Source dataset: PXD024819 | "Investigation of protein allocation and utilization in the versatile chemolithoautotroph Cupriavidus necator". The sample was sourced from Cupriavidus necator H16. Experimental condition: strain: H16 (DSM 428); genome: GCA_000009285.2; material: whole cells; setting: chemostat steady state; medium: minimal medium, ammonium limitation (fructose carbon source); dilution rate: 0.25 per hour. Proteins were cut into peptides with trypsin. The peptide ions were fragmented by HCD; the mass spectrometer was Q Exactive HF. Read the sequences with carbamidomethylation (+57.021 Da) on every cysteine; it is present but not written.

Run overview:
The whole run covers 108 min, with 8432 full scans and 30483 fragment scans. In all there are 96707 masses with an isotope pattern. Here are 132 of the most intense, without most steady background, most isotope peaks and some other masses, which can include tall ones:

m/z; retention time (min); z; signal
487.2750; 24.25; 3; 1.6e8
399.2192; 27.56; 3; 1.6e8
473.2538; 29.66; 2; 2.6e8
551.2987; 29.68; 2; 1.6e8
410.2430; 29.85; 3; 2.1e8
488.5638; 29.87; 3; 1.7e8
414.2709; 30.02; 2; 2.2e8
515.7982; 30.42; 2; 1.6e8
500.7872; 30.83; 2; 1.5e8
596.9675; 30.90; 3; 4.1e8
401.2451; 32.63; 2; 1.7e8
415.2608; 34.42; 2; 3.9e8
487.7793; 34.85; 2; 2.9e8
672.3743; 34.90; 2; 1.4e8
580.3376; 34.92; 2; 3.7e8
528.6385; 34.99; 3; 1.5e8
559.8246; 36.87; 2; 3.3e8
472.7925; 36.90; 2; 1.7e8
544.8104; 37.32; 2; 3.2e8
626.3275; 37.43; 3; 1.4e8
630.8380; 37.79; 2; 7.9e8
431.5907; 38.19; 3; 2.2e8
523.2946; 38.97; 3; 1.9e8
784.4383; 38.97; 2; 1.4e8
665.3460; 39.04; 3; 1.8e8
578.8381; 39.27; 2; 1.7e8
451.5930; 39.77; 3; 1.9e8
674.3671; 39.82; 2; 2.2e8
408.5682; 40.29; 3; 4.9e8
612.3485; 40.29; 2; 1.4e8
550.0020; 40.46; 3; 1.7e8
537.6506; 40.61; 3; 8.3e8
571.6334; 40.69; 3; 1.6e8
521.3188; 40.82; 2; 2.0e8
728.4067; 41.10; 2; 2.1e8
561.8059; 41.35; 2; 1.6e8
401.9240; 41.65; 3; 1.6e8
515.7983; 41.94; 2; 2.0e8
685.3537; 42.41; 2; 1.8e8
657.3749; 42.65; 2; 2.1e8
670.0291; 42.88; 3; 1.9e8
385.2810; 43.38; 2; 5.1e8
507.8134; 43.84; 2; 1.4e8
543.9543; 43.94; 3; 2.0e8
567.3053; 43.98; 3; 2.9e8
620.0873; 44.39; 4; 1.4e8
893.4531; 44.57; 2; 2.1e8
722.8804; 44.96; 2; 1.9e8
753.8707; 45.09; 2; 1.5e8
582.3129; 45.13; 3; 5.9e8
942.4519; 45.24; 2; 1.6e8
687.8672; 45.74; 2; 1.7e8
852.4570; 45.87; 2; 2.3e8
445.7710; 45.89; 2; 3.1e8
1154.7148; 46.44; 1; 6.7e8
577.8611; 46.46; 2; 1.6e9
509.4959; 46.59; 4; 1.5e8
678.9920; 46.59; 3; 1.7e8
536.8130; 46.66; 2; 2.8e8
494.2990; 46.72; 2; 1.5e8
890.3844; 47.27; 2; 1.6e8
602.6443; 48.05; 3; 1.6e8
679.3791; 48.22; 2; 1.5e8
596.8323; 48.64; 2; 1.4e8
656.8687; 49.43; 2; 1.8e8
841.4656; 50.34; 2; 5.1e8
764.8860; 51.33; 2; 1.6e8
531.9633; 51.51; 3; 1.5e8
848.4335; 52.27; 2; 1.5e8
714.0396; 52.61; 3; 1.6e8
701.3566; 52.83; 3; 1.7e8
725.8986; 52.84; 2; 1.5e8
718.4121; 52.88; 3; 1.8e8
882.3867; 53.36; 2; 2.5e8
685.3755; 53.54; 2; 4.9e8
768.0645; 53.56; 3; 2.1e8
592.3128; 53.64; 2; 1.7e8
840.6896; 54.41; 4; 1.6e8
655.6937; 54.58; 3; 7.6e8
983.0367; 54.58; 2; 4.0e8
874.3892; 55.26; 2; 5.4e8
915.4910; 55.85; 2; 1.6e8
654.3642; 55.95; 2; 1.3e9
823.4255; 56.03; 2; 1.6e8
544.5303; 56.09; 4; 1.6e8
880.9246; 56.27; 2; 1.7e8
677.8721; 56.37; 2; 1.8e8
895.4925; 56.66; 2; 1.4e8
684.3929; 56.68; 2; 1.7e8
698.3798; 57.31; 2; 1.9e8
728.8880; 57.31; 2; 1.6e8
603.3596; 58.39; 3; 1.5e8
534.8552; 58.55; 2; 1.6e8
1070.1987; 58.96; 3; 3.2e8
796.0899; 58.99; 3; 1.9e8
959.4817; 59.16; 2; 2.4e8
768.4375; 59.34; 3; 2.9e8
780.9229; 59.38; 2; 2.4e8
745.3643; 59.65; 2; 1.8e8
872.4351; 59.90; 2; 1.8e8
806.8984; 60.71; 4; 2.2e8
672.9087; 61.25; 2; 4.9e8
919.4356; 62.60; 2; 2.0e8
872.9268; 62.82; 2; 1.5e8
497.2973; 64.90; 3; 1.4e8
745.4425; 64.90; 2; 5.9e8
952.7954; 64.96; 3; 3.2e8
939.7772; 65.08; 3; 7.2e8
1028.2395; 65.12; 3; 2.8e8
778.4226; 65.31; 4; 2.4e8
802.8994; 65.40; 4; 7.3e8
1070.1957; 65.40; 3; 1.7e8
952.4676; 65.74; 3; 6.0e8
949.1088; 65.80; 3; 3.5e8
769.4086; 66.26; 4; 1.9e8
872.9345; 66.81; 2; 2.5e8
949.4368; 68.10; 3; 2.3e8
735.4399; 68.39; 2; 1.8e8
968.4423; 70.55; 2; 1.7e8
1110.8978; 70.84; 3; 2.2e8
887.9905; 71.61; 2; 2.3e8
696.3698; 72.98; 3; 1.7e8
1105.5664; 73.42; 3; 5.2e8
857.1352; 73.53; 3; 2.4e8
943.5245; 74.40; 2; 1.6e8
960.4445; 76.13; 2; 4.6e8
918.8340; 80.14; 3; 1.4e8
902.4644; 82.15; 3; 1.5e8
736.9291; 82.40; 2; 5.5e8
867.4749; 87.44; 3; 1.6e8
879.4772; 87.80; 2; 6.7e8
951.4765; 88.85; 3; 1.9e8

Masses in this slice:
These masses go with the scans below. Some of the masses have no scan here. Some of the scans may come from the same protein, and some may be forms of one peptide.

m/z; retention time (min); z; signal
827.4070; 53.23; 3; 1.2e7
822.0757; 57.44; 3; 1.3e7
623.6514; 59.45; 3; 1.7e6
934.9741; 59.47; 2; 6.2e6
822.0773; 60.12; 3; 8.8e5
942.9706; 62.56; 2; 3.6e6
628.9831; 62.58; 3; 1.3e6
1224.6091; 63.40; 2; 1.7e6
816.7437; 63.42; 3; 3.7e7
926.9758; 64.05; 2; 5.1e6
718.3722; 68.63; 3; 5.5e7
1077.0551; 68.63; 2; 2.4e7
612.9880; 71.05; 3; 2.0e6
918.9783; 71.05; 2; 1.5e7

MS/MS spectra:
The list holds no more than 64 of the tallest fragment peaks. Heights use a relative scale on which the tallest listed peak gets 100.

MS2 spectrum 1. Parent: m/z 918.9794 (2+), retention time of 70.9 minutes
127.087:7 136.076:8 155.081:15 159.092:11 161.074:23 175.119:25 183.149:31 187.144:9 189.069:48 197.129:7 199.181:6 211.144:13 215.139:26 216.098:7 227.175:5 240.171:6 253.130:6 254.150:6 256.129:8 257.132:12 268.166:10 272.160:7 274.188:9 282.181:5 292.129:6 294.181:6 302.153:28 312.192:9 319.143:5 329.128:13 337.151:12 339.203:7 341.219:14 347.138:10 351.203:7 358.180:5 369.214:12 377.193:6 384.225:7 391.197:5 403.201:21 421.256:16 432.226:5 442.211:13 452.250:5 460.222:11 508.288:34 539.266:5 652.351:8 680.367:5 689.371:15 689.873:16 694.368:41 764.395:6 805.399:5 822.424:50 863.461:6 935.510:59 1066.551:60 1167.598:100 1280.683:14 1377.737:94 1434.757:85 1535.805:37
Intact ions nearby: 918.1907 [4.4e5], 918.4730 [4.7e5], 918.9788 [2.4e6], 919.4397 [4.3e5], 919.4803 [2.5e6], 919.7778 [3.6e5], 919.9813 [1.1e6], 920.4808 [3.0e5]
Peak assignments: 175.119 is y1 +R, 274.188 is y2 +V, 421.256 is y3 +F, 508.288 is y4 +S, 694.368 is y5 +W, 822.424 is y6 +Q, 935.510 is y7 +L, 1066.551 is y8 +M, 1167.598 is y9 +T, 1280.683 is y10 +I, 1377.737 is y11 +P, 689.371 is y11^2+, 1434.757 is y12 +G, 1535.805 is y13 +T, 189.069 is b2 +GM, 302.153 is b3 +L, 403.201 is b4 +T, 460.222 is b5 +G, 805.399 is y6-NH3, 680.367 is y11-H2O^2+, 442.211 is b5-H2O, 539.266 is b6-H2O, 652.351 is b7-H2O, 161.074 is a2, 432.226 is a5, 127.087 is int GP-CO, 155.081 is int GP, 183.149 is int PI-CO, 187.144 is int LT-CO, 197.129 is int LT-H2O, 211.144 is int PI, 215.139 is int LT, 254.150 is int LTG-H2O, 256.129 is int TGP, 268.166 is int GPI, 272.160 is int LTG, 294.181 is int PIT-H2O, 312.192 is int PIT, 369.214 is int LTGP, 159.092 is immonium W, 689.873 is y11^2+ isotope
Proposed peptide: GMLTGPITMLQWSFVR
Confidence: 99%

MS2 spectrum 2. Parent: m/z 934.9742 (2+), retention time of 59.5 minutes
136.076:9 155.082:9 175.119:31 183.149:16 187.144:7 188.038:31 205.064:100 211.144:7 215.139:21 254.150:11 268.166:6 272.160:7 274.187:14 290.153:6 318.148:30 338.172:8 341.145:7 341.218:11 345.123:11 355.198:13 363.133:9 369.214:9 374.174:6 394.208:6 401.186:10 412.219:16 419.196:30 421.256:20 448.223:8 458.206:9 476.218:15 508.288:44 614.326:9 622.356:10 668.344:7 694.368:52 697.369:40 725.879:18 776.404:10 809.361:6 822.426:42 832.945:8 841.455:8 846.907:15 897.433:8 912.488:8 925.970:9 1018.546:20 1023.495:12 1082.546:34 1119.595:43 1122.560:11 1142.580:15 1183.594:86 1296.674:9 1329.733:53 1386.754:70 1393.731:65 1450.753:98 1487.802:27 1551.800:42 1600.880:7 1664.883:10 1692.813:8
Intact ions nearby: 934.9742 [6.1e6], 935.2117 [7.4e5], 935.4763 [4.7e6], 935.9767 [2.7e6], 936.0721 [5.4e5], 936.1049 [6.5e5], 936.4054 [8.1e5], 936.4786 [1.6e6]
Against scan 1, the neutral mass is about 31.99 Da heavier. Recurring here: that scan's y1, y2, y3, y4, y5 and y6.
Peak assignments: 175.119 is y1 +R, 274.187 is y2 +V, 421.256 is y3 +F, 508.288 is y4 +S, 694.368 is y5 +W, 822.426 is y6 +Q, 1082.546 is y8 +M(+15.99)L, 1183.594 is y9 +T, 1296.674 is y10 +I, 1393.731 is y11 +P, 697.369 is y11^2+, 1450.753 is y12 +G, 725.879 is y12^2+, 1551.800 is y13 +T, 776.404 is y13^2+, 1664.883 is y14 +L, 832.945 is y14^2+, 205.064 is b2 +GM(+15.99), 318.148 is b3 +L, 419.196 is b4 +T, 476.218 is b5 +G, 1018.546 is y8-CH4SO, 1119.595 is y9-CH4SO, 1329.733 is y11-CH4SO, 1386.754 is y12-CH4SO, 1487.802 is y13-CH4SO, 1600.880 is y14-CH4SO, 254.150 is b3-CH4SO, 355.198 is b4-CH4SO, 401.186 is b4-H2O, 412.219 is b5-CH4SO, 458.206 is b5-H2O, 622.356 is b7-CH4SO, 668.344 is b7-H2O, 290.153 is a3, 448.223 is a5, 925.970 is precursor-H2O^2+, 155.082 is int GP, 183.149 is int PI-CO, 187.144 is int LT-CO, 211.144 is int PI, 215.139 is int LT, 268.166 is int GPI, 272.160 is int LTG, 369.214 is int LTGP
Proposed peptide: GM(+15.99)LTGPITM(+15.99)LQWSFVR
Confidence: 99%

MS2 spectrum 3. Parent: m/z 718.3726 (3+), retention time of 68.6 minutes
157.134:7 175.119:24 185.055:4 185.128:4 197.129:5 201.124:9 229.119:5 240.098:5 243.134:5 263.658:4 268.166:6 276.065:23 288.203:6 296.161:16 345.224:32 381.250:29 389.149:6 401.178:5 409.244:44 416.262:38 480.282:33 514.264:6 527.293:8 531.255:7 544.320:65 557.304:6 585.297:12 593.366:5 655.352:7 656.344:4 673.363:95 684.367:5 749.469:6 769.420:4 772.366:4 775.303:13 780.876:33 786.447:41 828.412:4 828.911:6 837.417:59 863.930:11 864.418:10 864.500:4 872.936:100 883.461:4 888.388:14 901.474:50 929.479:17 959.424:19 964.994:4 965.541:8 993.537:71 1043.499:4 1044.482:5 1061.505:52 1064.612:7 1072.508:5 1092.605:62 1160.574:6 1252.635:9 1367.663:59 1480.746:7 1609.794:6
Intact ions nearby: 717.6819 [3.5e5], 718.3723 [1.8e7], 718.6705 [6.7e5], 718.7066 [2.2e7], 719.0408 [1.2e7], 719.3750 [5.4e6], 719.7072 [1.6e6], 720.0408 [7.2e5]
Peak assignments: 175.119 is y1 +R, 288.203 is y2 +I, 345.224 is y3 +G, 416.262 is y4 +A, 544.320 is y5 +Q, 673.363 is y6 +E, 786.447 is y7 +L, 901.474 is y8 +D, 1061.505 is y9 +C, 531.255 is y9^2+, 1160.574 is y10 +V, 780.876 is y13^2+ +RDE, 837.417 is y14^2+ +I, 872.936 is y15^2+ +A, 929.479 is y16^2+ +L, 964.994 is y17^2+ +A, 296.161 is b3 +(-17.03)-QLA, 409.244 is b4 +L, 480.282 is b5 +A, 593.366 is b6 +I, 749.469 is b7 +R, 864.500 is b8 +D, 993.537 is b9 +E, 1092.605 is b10 +V, 1252.635 is b11 +C, 1367.663 is b12 +D, 1480.746 is b13 +L, 1609.794 is b14 +E, 527.293 is y5-NH3, 655.352 is y6-H2O, 769.420 is y7-NH3, 883.461 is y8-H2O, 1043.499 is y9-H2O, 1044.482 is y9-NH3, 772.366 is y13-NH3^2+, 828.412 is y14-H2O^2+, 828.911 is y14-NH3^2+, 863.930 is y15-H2O^2+, 864.418 is y15-NH3^2+, 197.129 is a2, 268.166 is a3, 381.250 is a4, 965.541 is a9, 1064.612 is a10, 157.134 is int LA-CO, 185.128 is int LA, 201.124 is int EV-CO, 229.119 is int EV, 243.134 is int LE, 276.065 is int CD, 389.149 is int EVC, 401.178 is int RDE, 514.264 is int IRDE
Proposed peptide: (-17.03)-QLALAIRDEVCDLEQAGIR
Confidence: 99%

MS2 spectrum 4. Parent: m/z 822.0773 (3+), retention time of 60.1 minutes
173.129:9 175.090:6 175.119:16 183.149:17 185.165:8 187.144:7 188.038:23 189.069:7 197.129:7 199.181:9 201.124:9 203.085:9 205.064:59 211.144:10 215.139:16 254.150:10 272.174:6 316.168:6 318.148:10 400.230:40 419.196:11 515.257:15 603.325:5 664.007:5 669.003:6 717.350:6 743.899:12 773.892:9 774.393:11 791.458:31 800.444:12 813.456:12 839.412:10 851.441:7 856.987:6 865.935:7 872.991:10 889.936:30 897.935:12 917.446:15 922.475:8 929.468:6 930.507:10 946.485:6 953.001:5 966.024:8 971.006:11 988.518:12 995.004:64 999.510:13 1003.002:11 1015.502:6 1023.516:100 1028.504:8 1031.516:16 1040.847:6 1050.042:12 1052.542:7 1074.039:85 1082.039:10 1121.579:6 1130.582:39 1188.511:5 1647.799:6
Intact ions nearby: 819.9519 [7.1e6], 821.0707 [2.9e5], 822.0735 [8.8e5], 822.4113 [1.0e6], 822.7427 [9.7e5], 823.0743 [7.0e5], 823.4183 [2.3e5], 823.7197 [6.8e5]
Compared with scan 2, this peptide measures about 595.28 Da heavier. The peaks in common include scan 2's b2, b3, b4 and y1. Moved by the same mass, divided by the ion's charge: that scan's y11^2+ to 995.004 (y16^2+ here), y12^2+ to 1023.516 (y17^2+ here), y13^2+ to 1074.039 (y18^2+ here), y14^2+ to 1130.582 (y19^2+ here).
Peak assignments: 175.119 is y1 +R, 272.174 is y2 +P, 400.230 is y3 +Q, 515.257 is y4 +D, 717.350 is y11^2+, 773.892 is y12^2+ +L, 839.412 is y13^2+ +M, 889.936 is y14^2+ +T, 946.485 is y15^2+ +I, 995.004 is y16^2+ +P, 1023.516 is y17^2+ +G, 1074.039 is y18^2+ +T, 1130.582 is y19^2+ +L, 205.064 is b2 +GM(+15.99), 318.148 is b3 +L, 419.196 is b4 +T, 1015.502 is y8-NH3, 1121.579 is y19-H2O^2+, 254.150 is b3-CH4SO, 183.149 is int PI-CO, 187.144 is int LT-CO, 197.129 is int LT-H2O, 211.144 is int PI, 215.139 is int LT, 774.393 is y12^2+ isotope
Proposed peptide: GM(+15.99)LTGPITMLQWSFVRDDQPR
Confidence: 99%

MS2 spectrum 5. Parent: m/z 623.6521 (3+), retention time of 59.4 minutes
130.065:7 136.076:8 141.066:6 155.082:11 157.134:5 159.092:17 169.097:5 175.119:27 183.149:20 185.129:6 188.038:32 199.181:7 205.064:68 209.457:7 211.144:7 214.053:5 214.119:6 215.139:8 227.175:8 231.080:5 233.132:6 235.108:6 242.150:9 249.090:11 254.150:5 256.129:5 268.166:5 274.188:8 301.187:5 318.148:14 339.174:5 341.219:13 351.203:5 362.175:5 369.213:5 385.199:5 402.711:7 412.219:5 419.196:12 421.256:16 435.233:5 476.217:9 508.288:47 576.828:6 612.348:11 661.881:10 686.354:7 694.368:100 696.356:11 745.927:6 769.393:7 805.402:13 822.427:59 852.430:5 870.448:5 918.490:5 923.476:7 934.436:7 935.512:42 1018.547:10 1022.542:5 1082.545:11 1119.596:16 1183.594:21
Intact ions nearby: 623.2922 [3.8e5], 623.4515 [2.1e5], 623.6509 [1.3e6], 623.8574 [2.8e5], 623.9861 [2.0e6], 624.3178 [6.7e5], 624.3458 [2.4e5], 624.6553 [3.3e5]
The same neutral mass as scan 2, at another charge and at about the same time. The peaks in common include that scan's y1, y2, y3, y4, y5, y6, y8 and y9.
Peak assignments: 175.119 is y1 +R, 274.188 is y2 +V, 421.256 is y3 +F, 508.288 is y4 +S, 694.368 is y5 +W, 822.427 is y6 +Q, 935.512 is y7 +L, 1082.545 is y8 +M(+15.99), 1183.594 is y9 +T, 205.064 is b2 +GM(+15.99), 318.148 is b3 +L, 419.196 is b4 +T, 476.217 is b5 +G, 686.354 is b7 +PI, 934.436 is b9 +TM(+15.99), 339.174 is y5-NH3^2+, 805.402 is y6-NH3, 402.711 is y6-H2O^2+, 918.490 is y7-NH3, 1018.547 is y8-CH4SO, 1119.596 is y9-CH4SO, 141.066 is b2-CH4SO, 254.150 is b3-CH4SO, 412.219 is b5-CH4SO, 769.393 is b8-H2O, 155.082 is int GP, 183.149 is int PI-CO, 211.144 is int PI, 215.139 is int LT, 231.080 is int TM(+15.99)-H2O, 235.108 is int SF, 242.150 is int LQ, 249.090 is int TM(+15.99), 256.129 is int TGP, 268.166 is int GPI, 362.175 is int M(+15.99)LT, 369.213 is int LTGP, 159.092 is immonium W
Proposed peptide: GM(+15.99)LTGPITM(+15.99)LQWSFVR
Confidence: 99%

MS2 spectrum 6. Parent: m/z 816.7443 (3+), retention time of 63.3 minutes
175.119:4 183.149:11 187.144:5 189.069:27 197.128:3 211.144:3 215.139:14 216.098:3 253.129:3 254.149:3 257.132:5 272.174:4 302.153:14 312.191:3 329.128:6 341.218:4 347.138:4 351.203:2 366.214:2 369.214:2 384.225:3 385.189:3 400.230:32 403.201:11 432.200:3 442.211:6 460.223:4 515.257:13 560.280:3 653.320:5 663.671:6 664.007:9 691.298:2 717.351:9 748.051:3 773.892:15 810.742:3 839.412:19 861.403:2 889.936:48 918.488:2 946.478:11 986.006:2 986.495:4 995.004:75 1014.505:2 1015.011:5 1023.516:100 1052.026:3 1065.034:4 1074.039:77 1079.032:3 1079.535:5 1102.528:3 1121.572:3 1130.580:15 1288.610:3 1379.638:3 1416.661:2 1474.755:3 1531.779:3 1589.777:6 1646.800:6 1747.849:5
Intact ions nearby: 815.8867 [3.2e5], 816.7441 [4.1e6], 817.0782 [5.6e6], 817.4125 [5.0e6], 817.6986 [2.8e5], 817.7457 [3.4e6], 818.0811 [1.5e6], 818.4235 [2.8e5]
Compared with scan 4, the neutral mass is about 16.00 Da lighter. The peaks in common include that scan's y12^2+, y13^2+, y14^2+, y15^2+, y16^2+, y17^2+, y18^2+ and y19^2+. Moved by the same mass: scan 4's b2 to 189.069, b3 to 302.153, b4 to 403.201.
Peak assignments: 175.119 is y1 +R, 272.174 is y2 +P, 400.230 is y3 +Q, 515.257 is y4 +D, 560.280 is y9^2+, 653.320 is y10^2+ +W, 717.351 is y11^2+ +Q, 773.892 is y12^2+ +L, 839.412 is y13^2+ +M, 889.936 is y14^2+ +T, 946.478 is y15^2+ +I, 995.004 is y16^2+ +P, 1023.516 is y17^2+ +G, 1074.039 is y18^2+ +T, 1130.580 is y19^2+ +L, 189.069 is b2 +GM, 302.153 is b3 +L, 403.201 is b4 +T, 460.223 is b5 +G, 1014.505 is y8-H2O, 1102.528 is y9-NH3, 1288.610 is y10-NH3, 1416.661 is y11-NH3, 986.006 is y16-H2O^2+, 986.495 is y16-NH3^2+, 1015.011 is y17-NH3^2+, 1065.034 is y18-H2O^2+, 1121.572 is y19-H2O^2+, 385.189 is b4-H2O, 442.211 is b5-H2O, 810.742 is precursor-H2O^3+, 183.149 is int PI-CO, 187.144 is int LT-CO, 197.128 is int LT-H2O, 211.144 is int PI, 215.139 is int LT, 312.191 is int PIT, 369.214 is int LTGP
Proposed peptide: GMLTGPITMLQWSFVRDDQPR
Confidence: 99%

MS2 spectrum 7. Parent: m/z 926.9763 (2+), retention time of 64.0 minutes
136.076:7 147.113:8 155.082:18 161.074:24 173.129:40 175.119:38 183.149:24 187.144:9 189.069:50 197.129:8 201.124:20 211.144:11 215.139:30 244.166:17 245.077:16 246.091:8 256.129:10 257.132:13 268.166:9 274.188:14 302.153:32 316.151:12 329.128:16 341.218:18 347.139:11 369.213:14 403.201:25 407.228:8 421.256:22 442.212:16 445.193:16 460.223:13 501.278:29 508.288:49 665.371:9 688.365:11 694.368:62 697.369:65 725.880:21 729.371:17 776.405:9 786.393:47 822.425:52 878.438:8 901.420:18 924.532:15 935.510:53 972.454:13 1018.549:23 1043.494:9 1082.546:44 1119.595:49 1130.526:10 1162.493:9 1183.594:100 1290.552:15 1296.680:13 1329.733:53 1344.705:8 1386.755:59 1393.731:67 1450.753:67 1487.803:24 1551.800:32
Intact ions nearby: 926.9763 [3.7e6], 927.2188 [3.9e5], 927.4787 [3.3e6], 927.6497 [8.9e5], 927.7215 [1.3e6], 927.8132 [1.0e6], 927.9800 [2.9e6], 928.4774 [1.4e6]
Relative to scan 2, the neutral mass is about 16.00 Da lighter. Recurring here: that scan's y9, y10, y11, y11^2+, y12, y12^2+, y13 and y13^2+. Moved by the same mass: scan 2's b2 to 189.069, b3 to 302.153, b4 to 403.201, b5 to 460.223.
Peak assignments: 175.119 is y1 +R, 274.188 is y2 +V, 421.256 is y3 +F, 508.288 is y4 +S, 694.368 is y5 +W, 822.425 is y6 +Q, 935.510 is y7 +L, 1082.546 is y8 +M(+15.99), 1183.594 is y9 +T, 1296.680 is y10 +I, 1393.731 is y11 +P, 697.369 is y11^2+, 1450.753 is y12 +G, 725.880 is y12^2+, 1551.800 is y13 +T, 776.405 is y13^2+, 189.069 is b2 +GM, 302.153 is b3 +L, 403.201 is b4 +T, 460.223 is b5 +G, 1018.549 is y8-CH4SO, 1119.595 is y9-CH4SO, 1329.733 is y11-CH4SO, 665.371 is y11-CH4SO^2+, 688.365 is y11-H2O^2+, 1386.755 is y12-CH4SO, 1487.803 is y13-CH4SO, 442.212 is b5-H2O, 161.074 is a2, 155.082 is int GP, 183.149 is int PI-CO, 187.144 is int LT-CO, 197.129 is int LT-H2O, 211.144 is int PI, 215.139 is int LT, 256.129 is int TGP, 268.166 is int GPI, 369.213 is int LTGP
Proposed peptide: GMLTGPITM(+15.99)LQWSFVR
Confidence: 99%

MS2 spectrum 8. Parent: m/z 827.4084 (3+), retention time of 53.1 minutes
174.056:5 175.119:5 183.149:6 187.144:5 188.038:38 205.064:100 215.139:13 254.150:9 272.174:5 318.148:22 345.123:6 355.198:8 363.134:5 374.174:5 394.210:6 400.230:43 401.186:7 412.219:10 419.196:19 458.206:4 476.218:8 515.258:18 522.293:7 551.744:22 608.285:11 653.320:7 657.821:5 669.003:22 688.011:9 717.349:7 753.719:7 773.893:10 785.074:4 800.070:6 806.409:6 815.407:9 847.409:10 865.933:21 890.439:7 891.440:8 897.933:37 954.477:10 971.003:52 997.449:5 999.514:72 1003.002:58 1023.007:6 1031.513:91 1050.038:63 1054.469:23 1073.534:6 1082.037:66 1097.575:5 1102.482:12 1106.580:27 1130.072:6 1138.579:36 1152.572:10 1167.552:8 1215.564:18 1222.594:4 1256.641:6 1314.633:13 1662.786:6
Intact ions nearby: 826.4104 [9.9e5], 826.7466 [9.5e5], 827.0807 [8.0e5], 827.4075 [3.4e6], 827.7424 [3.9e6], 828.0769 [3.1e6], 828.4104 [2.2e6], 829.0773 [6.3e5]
Relative to scan 4, this peptide measures about 15.99 Da heavier. The peaks in common include scan 4's b3, b4, y1, y2, y3, y4, y11^2+ and y12^2+. Shifted by that mass, divided by the ion's charge: that scan's y13^2+ to 847.409, y14^2+ to 897.933, y15^2+ to 954.477, y16^2+ to 1003.002, y17^2+ to 1031.513.
Peak assignments: 175.119 is y1 +R, 272.174 is y2 +P, 400.230 is y3 +Q, 515.258 is y4 +D, 653.320 is y10^2+, 717.349 is y11^2+ +Q, 773.893 is y12^2+ +L, 847.409 is y13^2+ +M(+15.99), 897.933 is y14^2+ +T, 954.477 is y15^2+ +I, 1003.002 is y16^2+ +P, 1031.513 is y17^2+ +G, 1082.037 is y18^2+ +T, 1138.579 is y19^2+ +L, 205.064 is b2 +GM(+15.99), 318.148 is b3 +L, 419.196 is b4 +T, 476.218 is b5 +G, 815.407 is y13-CH4SO^2+, 865.933 is y14-CH4SO^2+, 971.003 is y16-CH4SO^2+, 999.514 is y17-CH4SO^2+, 1023.007 is y17-NH3^2+, 1050.038 is y18-CH4SO^2+, 1106.580 is y19-CH4SO^2+, 1130.072 is y19-NH3^2+, 254.150 is b3-CH4SO, 355.198 is b4-CH4SO, 401.186 is b4-H2O, 412.219 is b5-CH4SO, 458.206 is b5-H2O, 187.144 is int LT-CO, 215.139 is int LT
Proposed peptide: GM(+15.99)LTGPITM(+15.99)LQWSFVRDDQPR
Confidence: 99%

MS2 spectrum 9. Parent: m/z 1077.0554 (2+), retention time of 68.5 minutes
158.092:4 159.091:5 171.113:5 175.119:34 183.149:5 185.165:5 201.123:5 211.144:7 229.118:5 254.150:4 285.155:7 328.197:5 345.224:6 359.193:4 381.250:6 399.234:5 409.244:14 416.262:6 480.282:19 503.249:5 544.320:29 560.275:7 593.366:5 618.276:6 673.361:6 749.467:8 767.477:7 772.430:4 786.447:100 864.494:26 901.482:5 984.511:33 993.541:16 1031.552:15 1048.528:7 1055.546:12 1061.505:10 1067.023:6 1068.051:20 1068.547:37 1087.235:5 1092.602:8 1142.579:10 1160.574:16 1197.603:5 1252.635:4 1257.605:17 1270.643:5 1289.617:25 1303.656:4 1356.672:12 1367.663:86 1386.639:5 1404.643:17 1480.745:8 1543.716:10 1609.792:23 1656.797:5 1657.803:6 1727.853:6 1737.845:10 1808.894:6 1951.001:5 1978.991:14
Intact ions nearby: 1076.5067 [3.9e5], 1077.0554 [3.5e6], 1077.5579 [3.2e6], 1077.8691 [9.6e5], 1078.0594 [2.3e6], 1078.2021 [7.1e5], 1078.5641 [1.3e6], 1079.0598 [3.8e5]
Same neutral mass as scan 3, at another charge and at about the same time. Shared peaks include that scan's y3, y4, y5, y6, y7, y8, y9 and y10.
Peak assignments: 175.119 is y1 +R, 345.224 is y3 +GI, 416.262 is y4 +A, 544.320 is y5 +Q, 673.361 is y6 +E, 786.447 is y7 +L, 901.482 is y8 +D, 1061.505 is y9 +C, 1160.574 is y10 +V, 1289.617 is y11 +E, 1404.643 is y12 +D, 409.244 is b4, 480.282 is b5 +A, 593.366 is b6 +I, 749.467 is b7 +R, 864.494 is b8 +D, 993.541 is b9 +E, 1092.602 is b10 +V, 1252.635 is b11 +C, 1367.663 is b12 +D, 1480.745 is b13 +L, 1609.792 is b14 +E, 1737.845 is b15 +Q, 1808.894 is b16 +A, 1978.991 is b18 +GI, 158.092 is y1-NH3, 328.197 is y3-NH3, 399.234 is y4-NH3, 1386.639 is y12-H2O, 1543.716 is y13-NH3, 1656.797 is y14-NH3, 1727.853 is y15-NH3, 381.250 is a4, 1951.001 is a18, 1068.051 is precursor-H2O^2+, 1068.547 is precursor-NH3^2+, 171.113 is int GI, 201.123 is int EV-CO, 229.118 is int EV, 1657.803 is y14-NH3 isotope
Proposed peptide: (-17.03)-QLALAIRDEVCDLEQAGIR
Confidence: 99%

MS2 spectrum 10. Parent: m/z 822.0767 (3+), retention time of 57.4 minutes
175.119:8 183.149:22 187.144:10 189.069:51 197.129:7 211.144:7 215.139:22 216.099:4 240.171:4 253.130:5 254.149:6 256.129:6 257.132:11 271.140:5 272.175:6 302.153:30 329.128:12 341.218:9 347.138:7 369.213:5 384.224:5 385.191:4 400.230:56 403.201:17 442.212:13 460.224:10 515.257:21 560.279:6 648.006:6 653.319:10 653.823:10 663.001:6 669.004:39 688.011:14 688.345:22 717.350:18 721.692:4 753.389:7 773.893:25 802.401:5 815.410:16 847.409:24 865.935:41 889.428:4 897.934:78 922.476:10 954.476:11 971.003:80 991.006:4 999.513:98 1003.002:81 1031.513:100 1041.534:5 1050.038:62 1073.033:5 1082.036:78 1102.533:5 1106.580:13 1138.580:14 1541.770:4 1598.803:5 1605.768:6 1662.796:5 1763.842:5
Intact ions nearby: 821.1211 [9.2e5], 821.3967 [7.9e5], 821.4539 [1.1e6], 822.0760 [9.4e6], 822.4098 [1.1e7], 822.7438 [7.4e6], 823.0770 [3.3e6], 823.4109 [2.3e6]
Same precursor as scan 4, but 3 min earlier. A modification may sit on another residue here, which would move the fragments between the two sites. Shared peaks include scan 4's y1, y2, y3, y4, y11^2+ and y12^2+.
Peak assignments: 175.119 is y1 +R, 272.175 is y2 +P, 400.230 is y3 +Q, 515.257 is y4 +D, 560.279 is y9^2+, 653.319 is y10^2+ +W, 717.350 is y11^2+ +Q, 773.893 is y12^2+ +L, 847.409 is y13^2+ +M(+15.99), 897.934 is y14^2+ +T, 954.476 is y15^2+ +I, 1003.002 is y16^2+ +P, 1082.036 is y18^2+ +TG, 721.692 is y18^3+, 1138.580 is y19^2+ +L, 189.069 is b2 +GM, 302.153 is b3 +L, 403.201 is b4 +T, 460.224 is b5 +G, 1102.533 is y9-NH3, 815.410 is y13-CH4SO^2+, 865.935 is y14-CH4SO^2+, 889.428 is y14-NH3^2+, 922.476 is y15-CH4SO^2+, 971.003 is y16-CH4SO^2+, 1050.038 is y18-CH4SO^2+, 1073.033 is y18-H2O^2+, 1106.580 is y19-CH4SO^2+, 385.191 is b4-H2O, 442.212 is b5-H2O, 753.389 is b8-H2O, 183.149 is int PI-CO, 187.144 is int LT-CO, 197.129 is int LT-H2O, 211.144 is int PI, 215.139 is int LT, 256.129 is int TGP, 369.213 is int LTGP, 653.823 is y10^2+ isotope
Proposed peptide: GMLTGPITM(+15.99)LQWSFVRDDQPR
Confidence: 99%

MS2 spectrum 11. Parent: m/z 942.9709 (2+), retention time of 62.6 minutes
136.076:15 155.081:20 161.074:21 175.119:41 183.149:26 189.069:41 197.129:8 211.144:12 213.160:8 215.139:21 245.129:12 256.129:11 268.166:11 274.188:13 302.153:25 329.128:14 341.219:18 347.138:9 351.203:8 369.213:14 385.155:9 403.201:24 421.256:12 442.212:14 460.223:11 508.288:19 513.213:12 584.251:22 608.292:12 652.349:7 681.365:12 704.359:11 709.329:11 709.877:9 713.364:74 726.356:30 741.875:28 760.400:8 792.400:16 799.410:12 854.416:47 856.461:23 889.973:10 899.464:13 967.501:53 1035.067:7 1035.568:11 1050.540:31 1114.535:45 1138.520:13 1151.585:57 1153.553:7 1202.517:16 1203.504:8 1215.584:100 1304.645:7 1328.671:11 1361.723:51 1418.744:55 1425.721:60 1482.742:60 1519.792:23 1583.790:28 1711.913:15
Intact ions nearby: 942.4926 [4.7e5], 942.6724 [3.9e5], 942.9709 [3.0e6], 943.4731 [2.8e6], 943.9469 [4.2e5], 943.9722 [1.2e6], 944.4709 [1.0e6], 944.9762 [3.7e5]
Against scan 5, the neutral mass is about 15.99 Da heavier. The peaks in common include scan 5's y1, y2, y3 and y4.
Peak assignments: 175.119 is y1 +R, 274.188 is y2 +V, 421.256 is y3 +F, 508.288 is y4 +S, 726.356 is y5 +W(+31.99), 854.416 is y6 +Q, 967.501 is y7 +L, 1114.535 is y8 +M(+15.99), 1215.584 is y9 +T, 608.292 is y9^2+, 1328.671 is y10 +I, 1425.721 is y11 +P, 713.364 is y11^2+, 1482.742 is y12 +G, 741.875 is y12^2+, 1583.790 is y13 +T, 792.400 is y13^2+, 189.069 is b2 +GM, 302.153 is b3 +L, 403.201 is b4 +T, 460.223 is b5 +G, 709.329 is y5-NH3, 1050.540 is y8-CH4SO, 1151.585 is y9-CH4SO, 1361.723 is y11-CH4SO, 681.365 is y11-CH4SO^2+, 704.359 is y11-H2O^2+, 1418.744 is y12-CH4SO, 709.877 is y12-CH4SO^2+, 1519.792 is y13-CH4SO, 760.400 is y13-CH4SO^2+, 442.212 is b5-H2O, 652.349 is b7-H2O, 161.074 is a2, 155.081 is int GP, 183.149 is int PI-CO, 197.129 is int LT-H2O, 211.144 is int PI, 215.139 is int LT, 256.129 is int TGP, 268.166 is int GPI, 369.213 is int LTGP
Proposed peptide: GMLTGPITM(+15.99)LQW(+31.99)SFVR
Confidence: 90%

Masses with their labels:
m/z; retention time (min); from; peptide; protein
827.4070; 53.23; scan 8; GM(+15.99)LTGPITM(+15.99)LQWSFVRDDQPR; metE
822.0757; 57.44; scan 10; GMLTGPITM(+15.99)LQWSFVRDDQPR; metE
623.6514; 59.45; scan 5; GM(+15.99)LTGPITM(+15.99)LQWSFVR; metE
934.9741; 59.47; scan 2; GM(+15.99)LTGPITM(+15.99)LQWSFVR; metE
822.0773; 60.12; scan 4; GM(+15.99)LTGPITMLQWSFVRDDQPR; metE
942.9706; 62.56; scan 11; GMLTGPITM(+15.99)LQW(+31.99)SFVR; metE
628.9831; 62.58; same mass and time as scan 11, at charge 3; GMLTGPITM(+15.99)LQW(+31.99)SFVR; metE
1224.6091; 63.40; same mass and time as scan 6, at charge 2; GMLTGPITMLQWSFVRDDQPR; metE
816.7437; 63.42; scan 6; GMLTGPITMLQWSFVRDDQPR; metE
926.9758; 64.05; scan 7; GMLTGPITM(+15.99)LQWSFVR; metE
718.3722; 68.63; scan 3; (-17.03)-QLALAIRDEVCDLEQAGIR; metE
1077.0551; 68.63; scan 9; (-17.03)-QLALAIRDEVCDLEQAGIR; metE
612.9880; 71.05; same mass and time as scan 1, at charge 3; GMLTGPITMLQWSFVR; metE
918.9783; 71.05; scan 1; GMLTGPITMLQWSFVR; metE

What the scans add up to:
- Scans 1, 2, 3, 4, 5, 6, 7, 8, 9, 10 and 11: 3 peptides of 5-methyltetrahydropteroyltriglutamate--homocysteine methyltransferase (metE, Q0K0V6). These scans cover residues 551-571 and 577-595 of its 792 residues.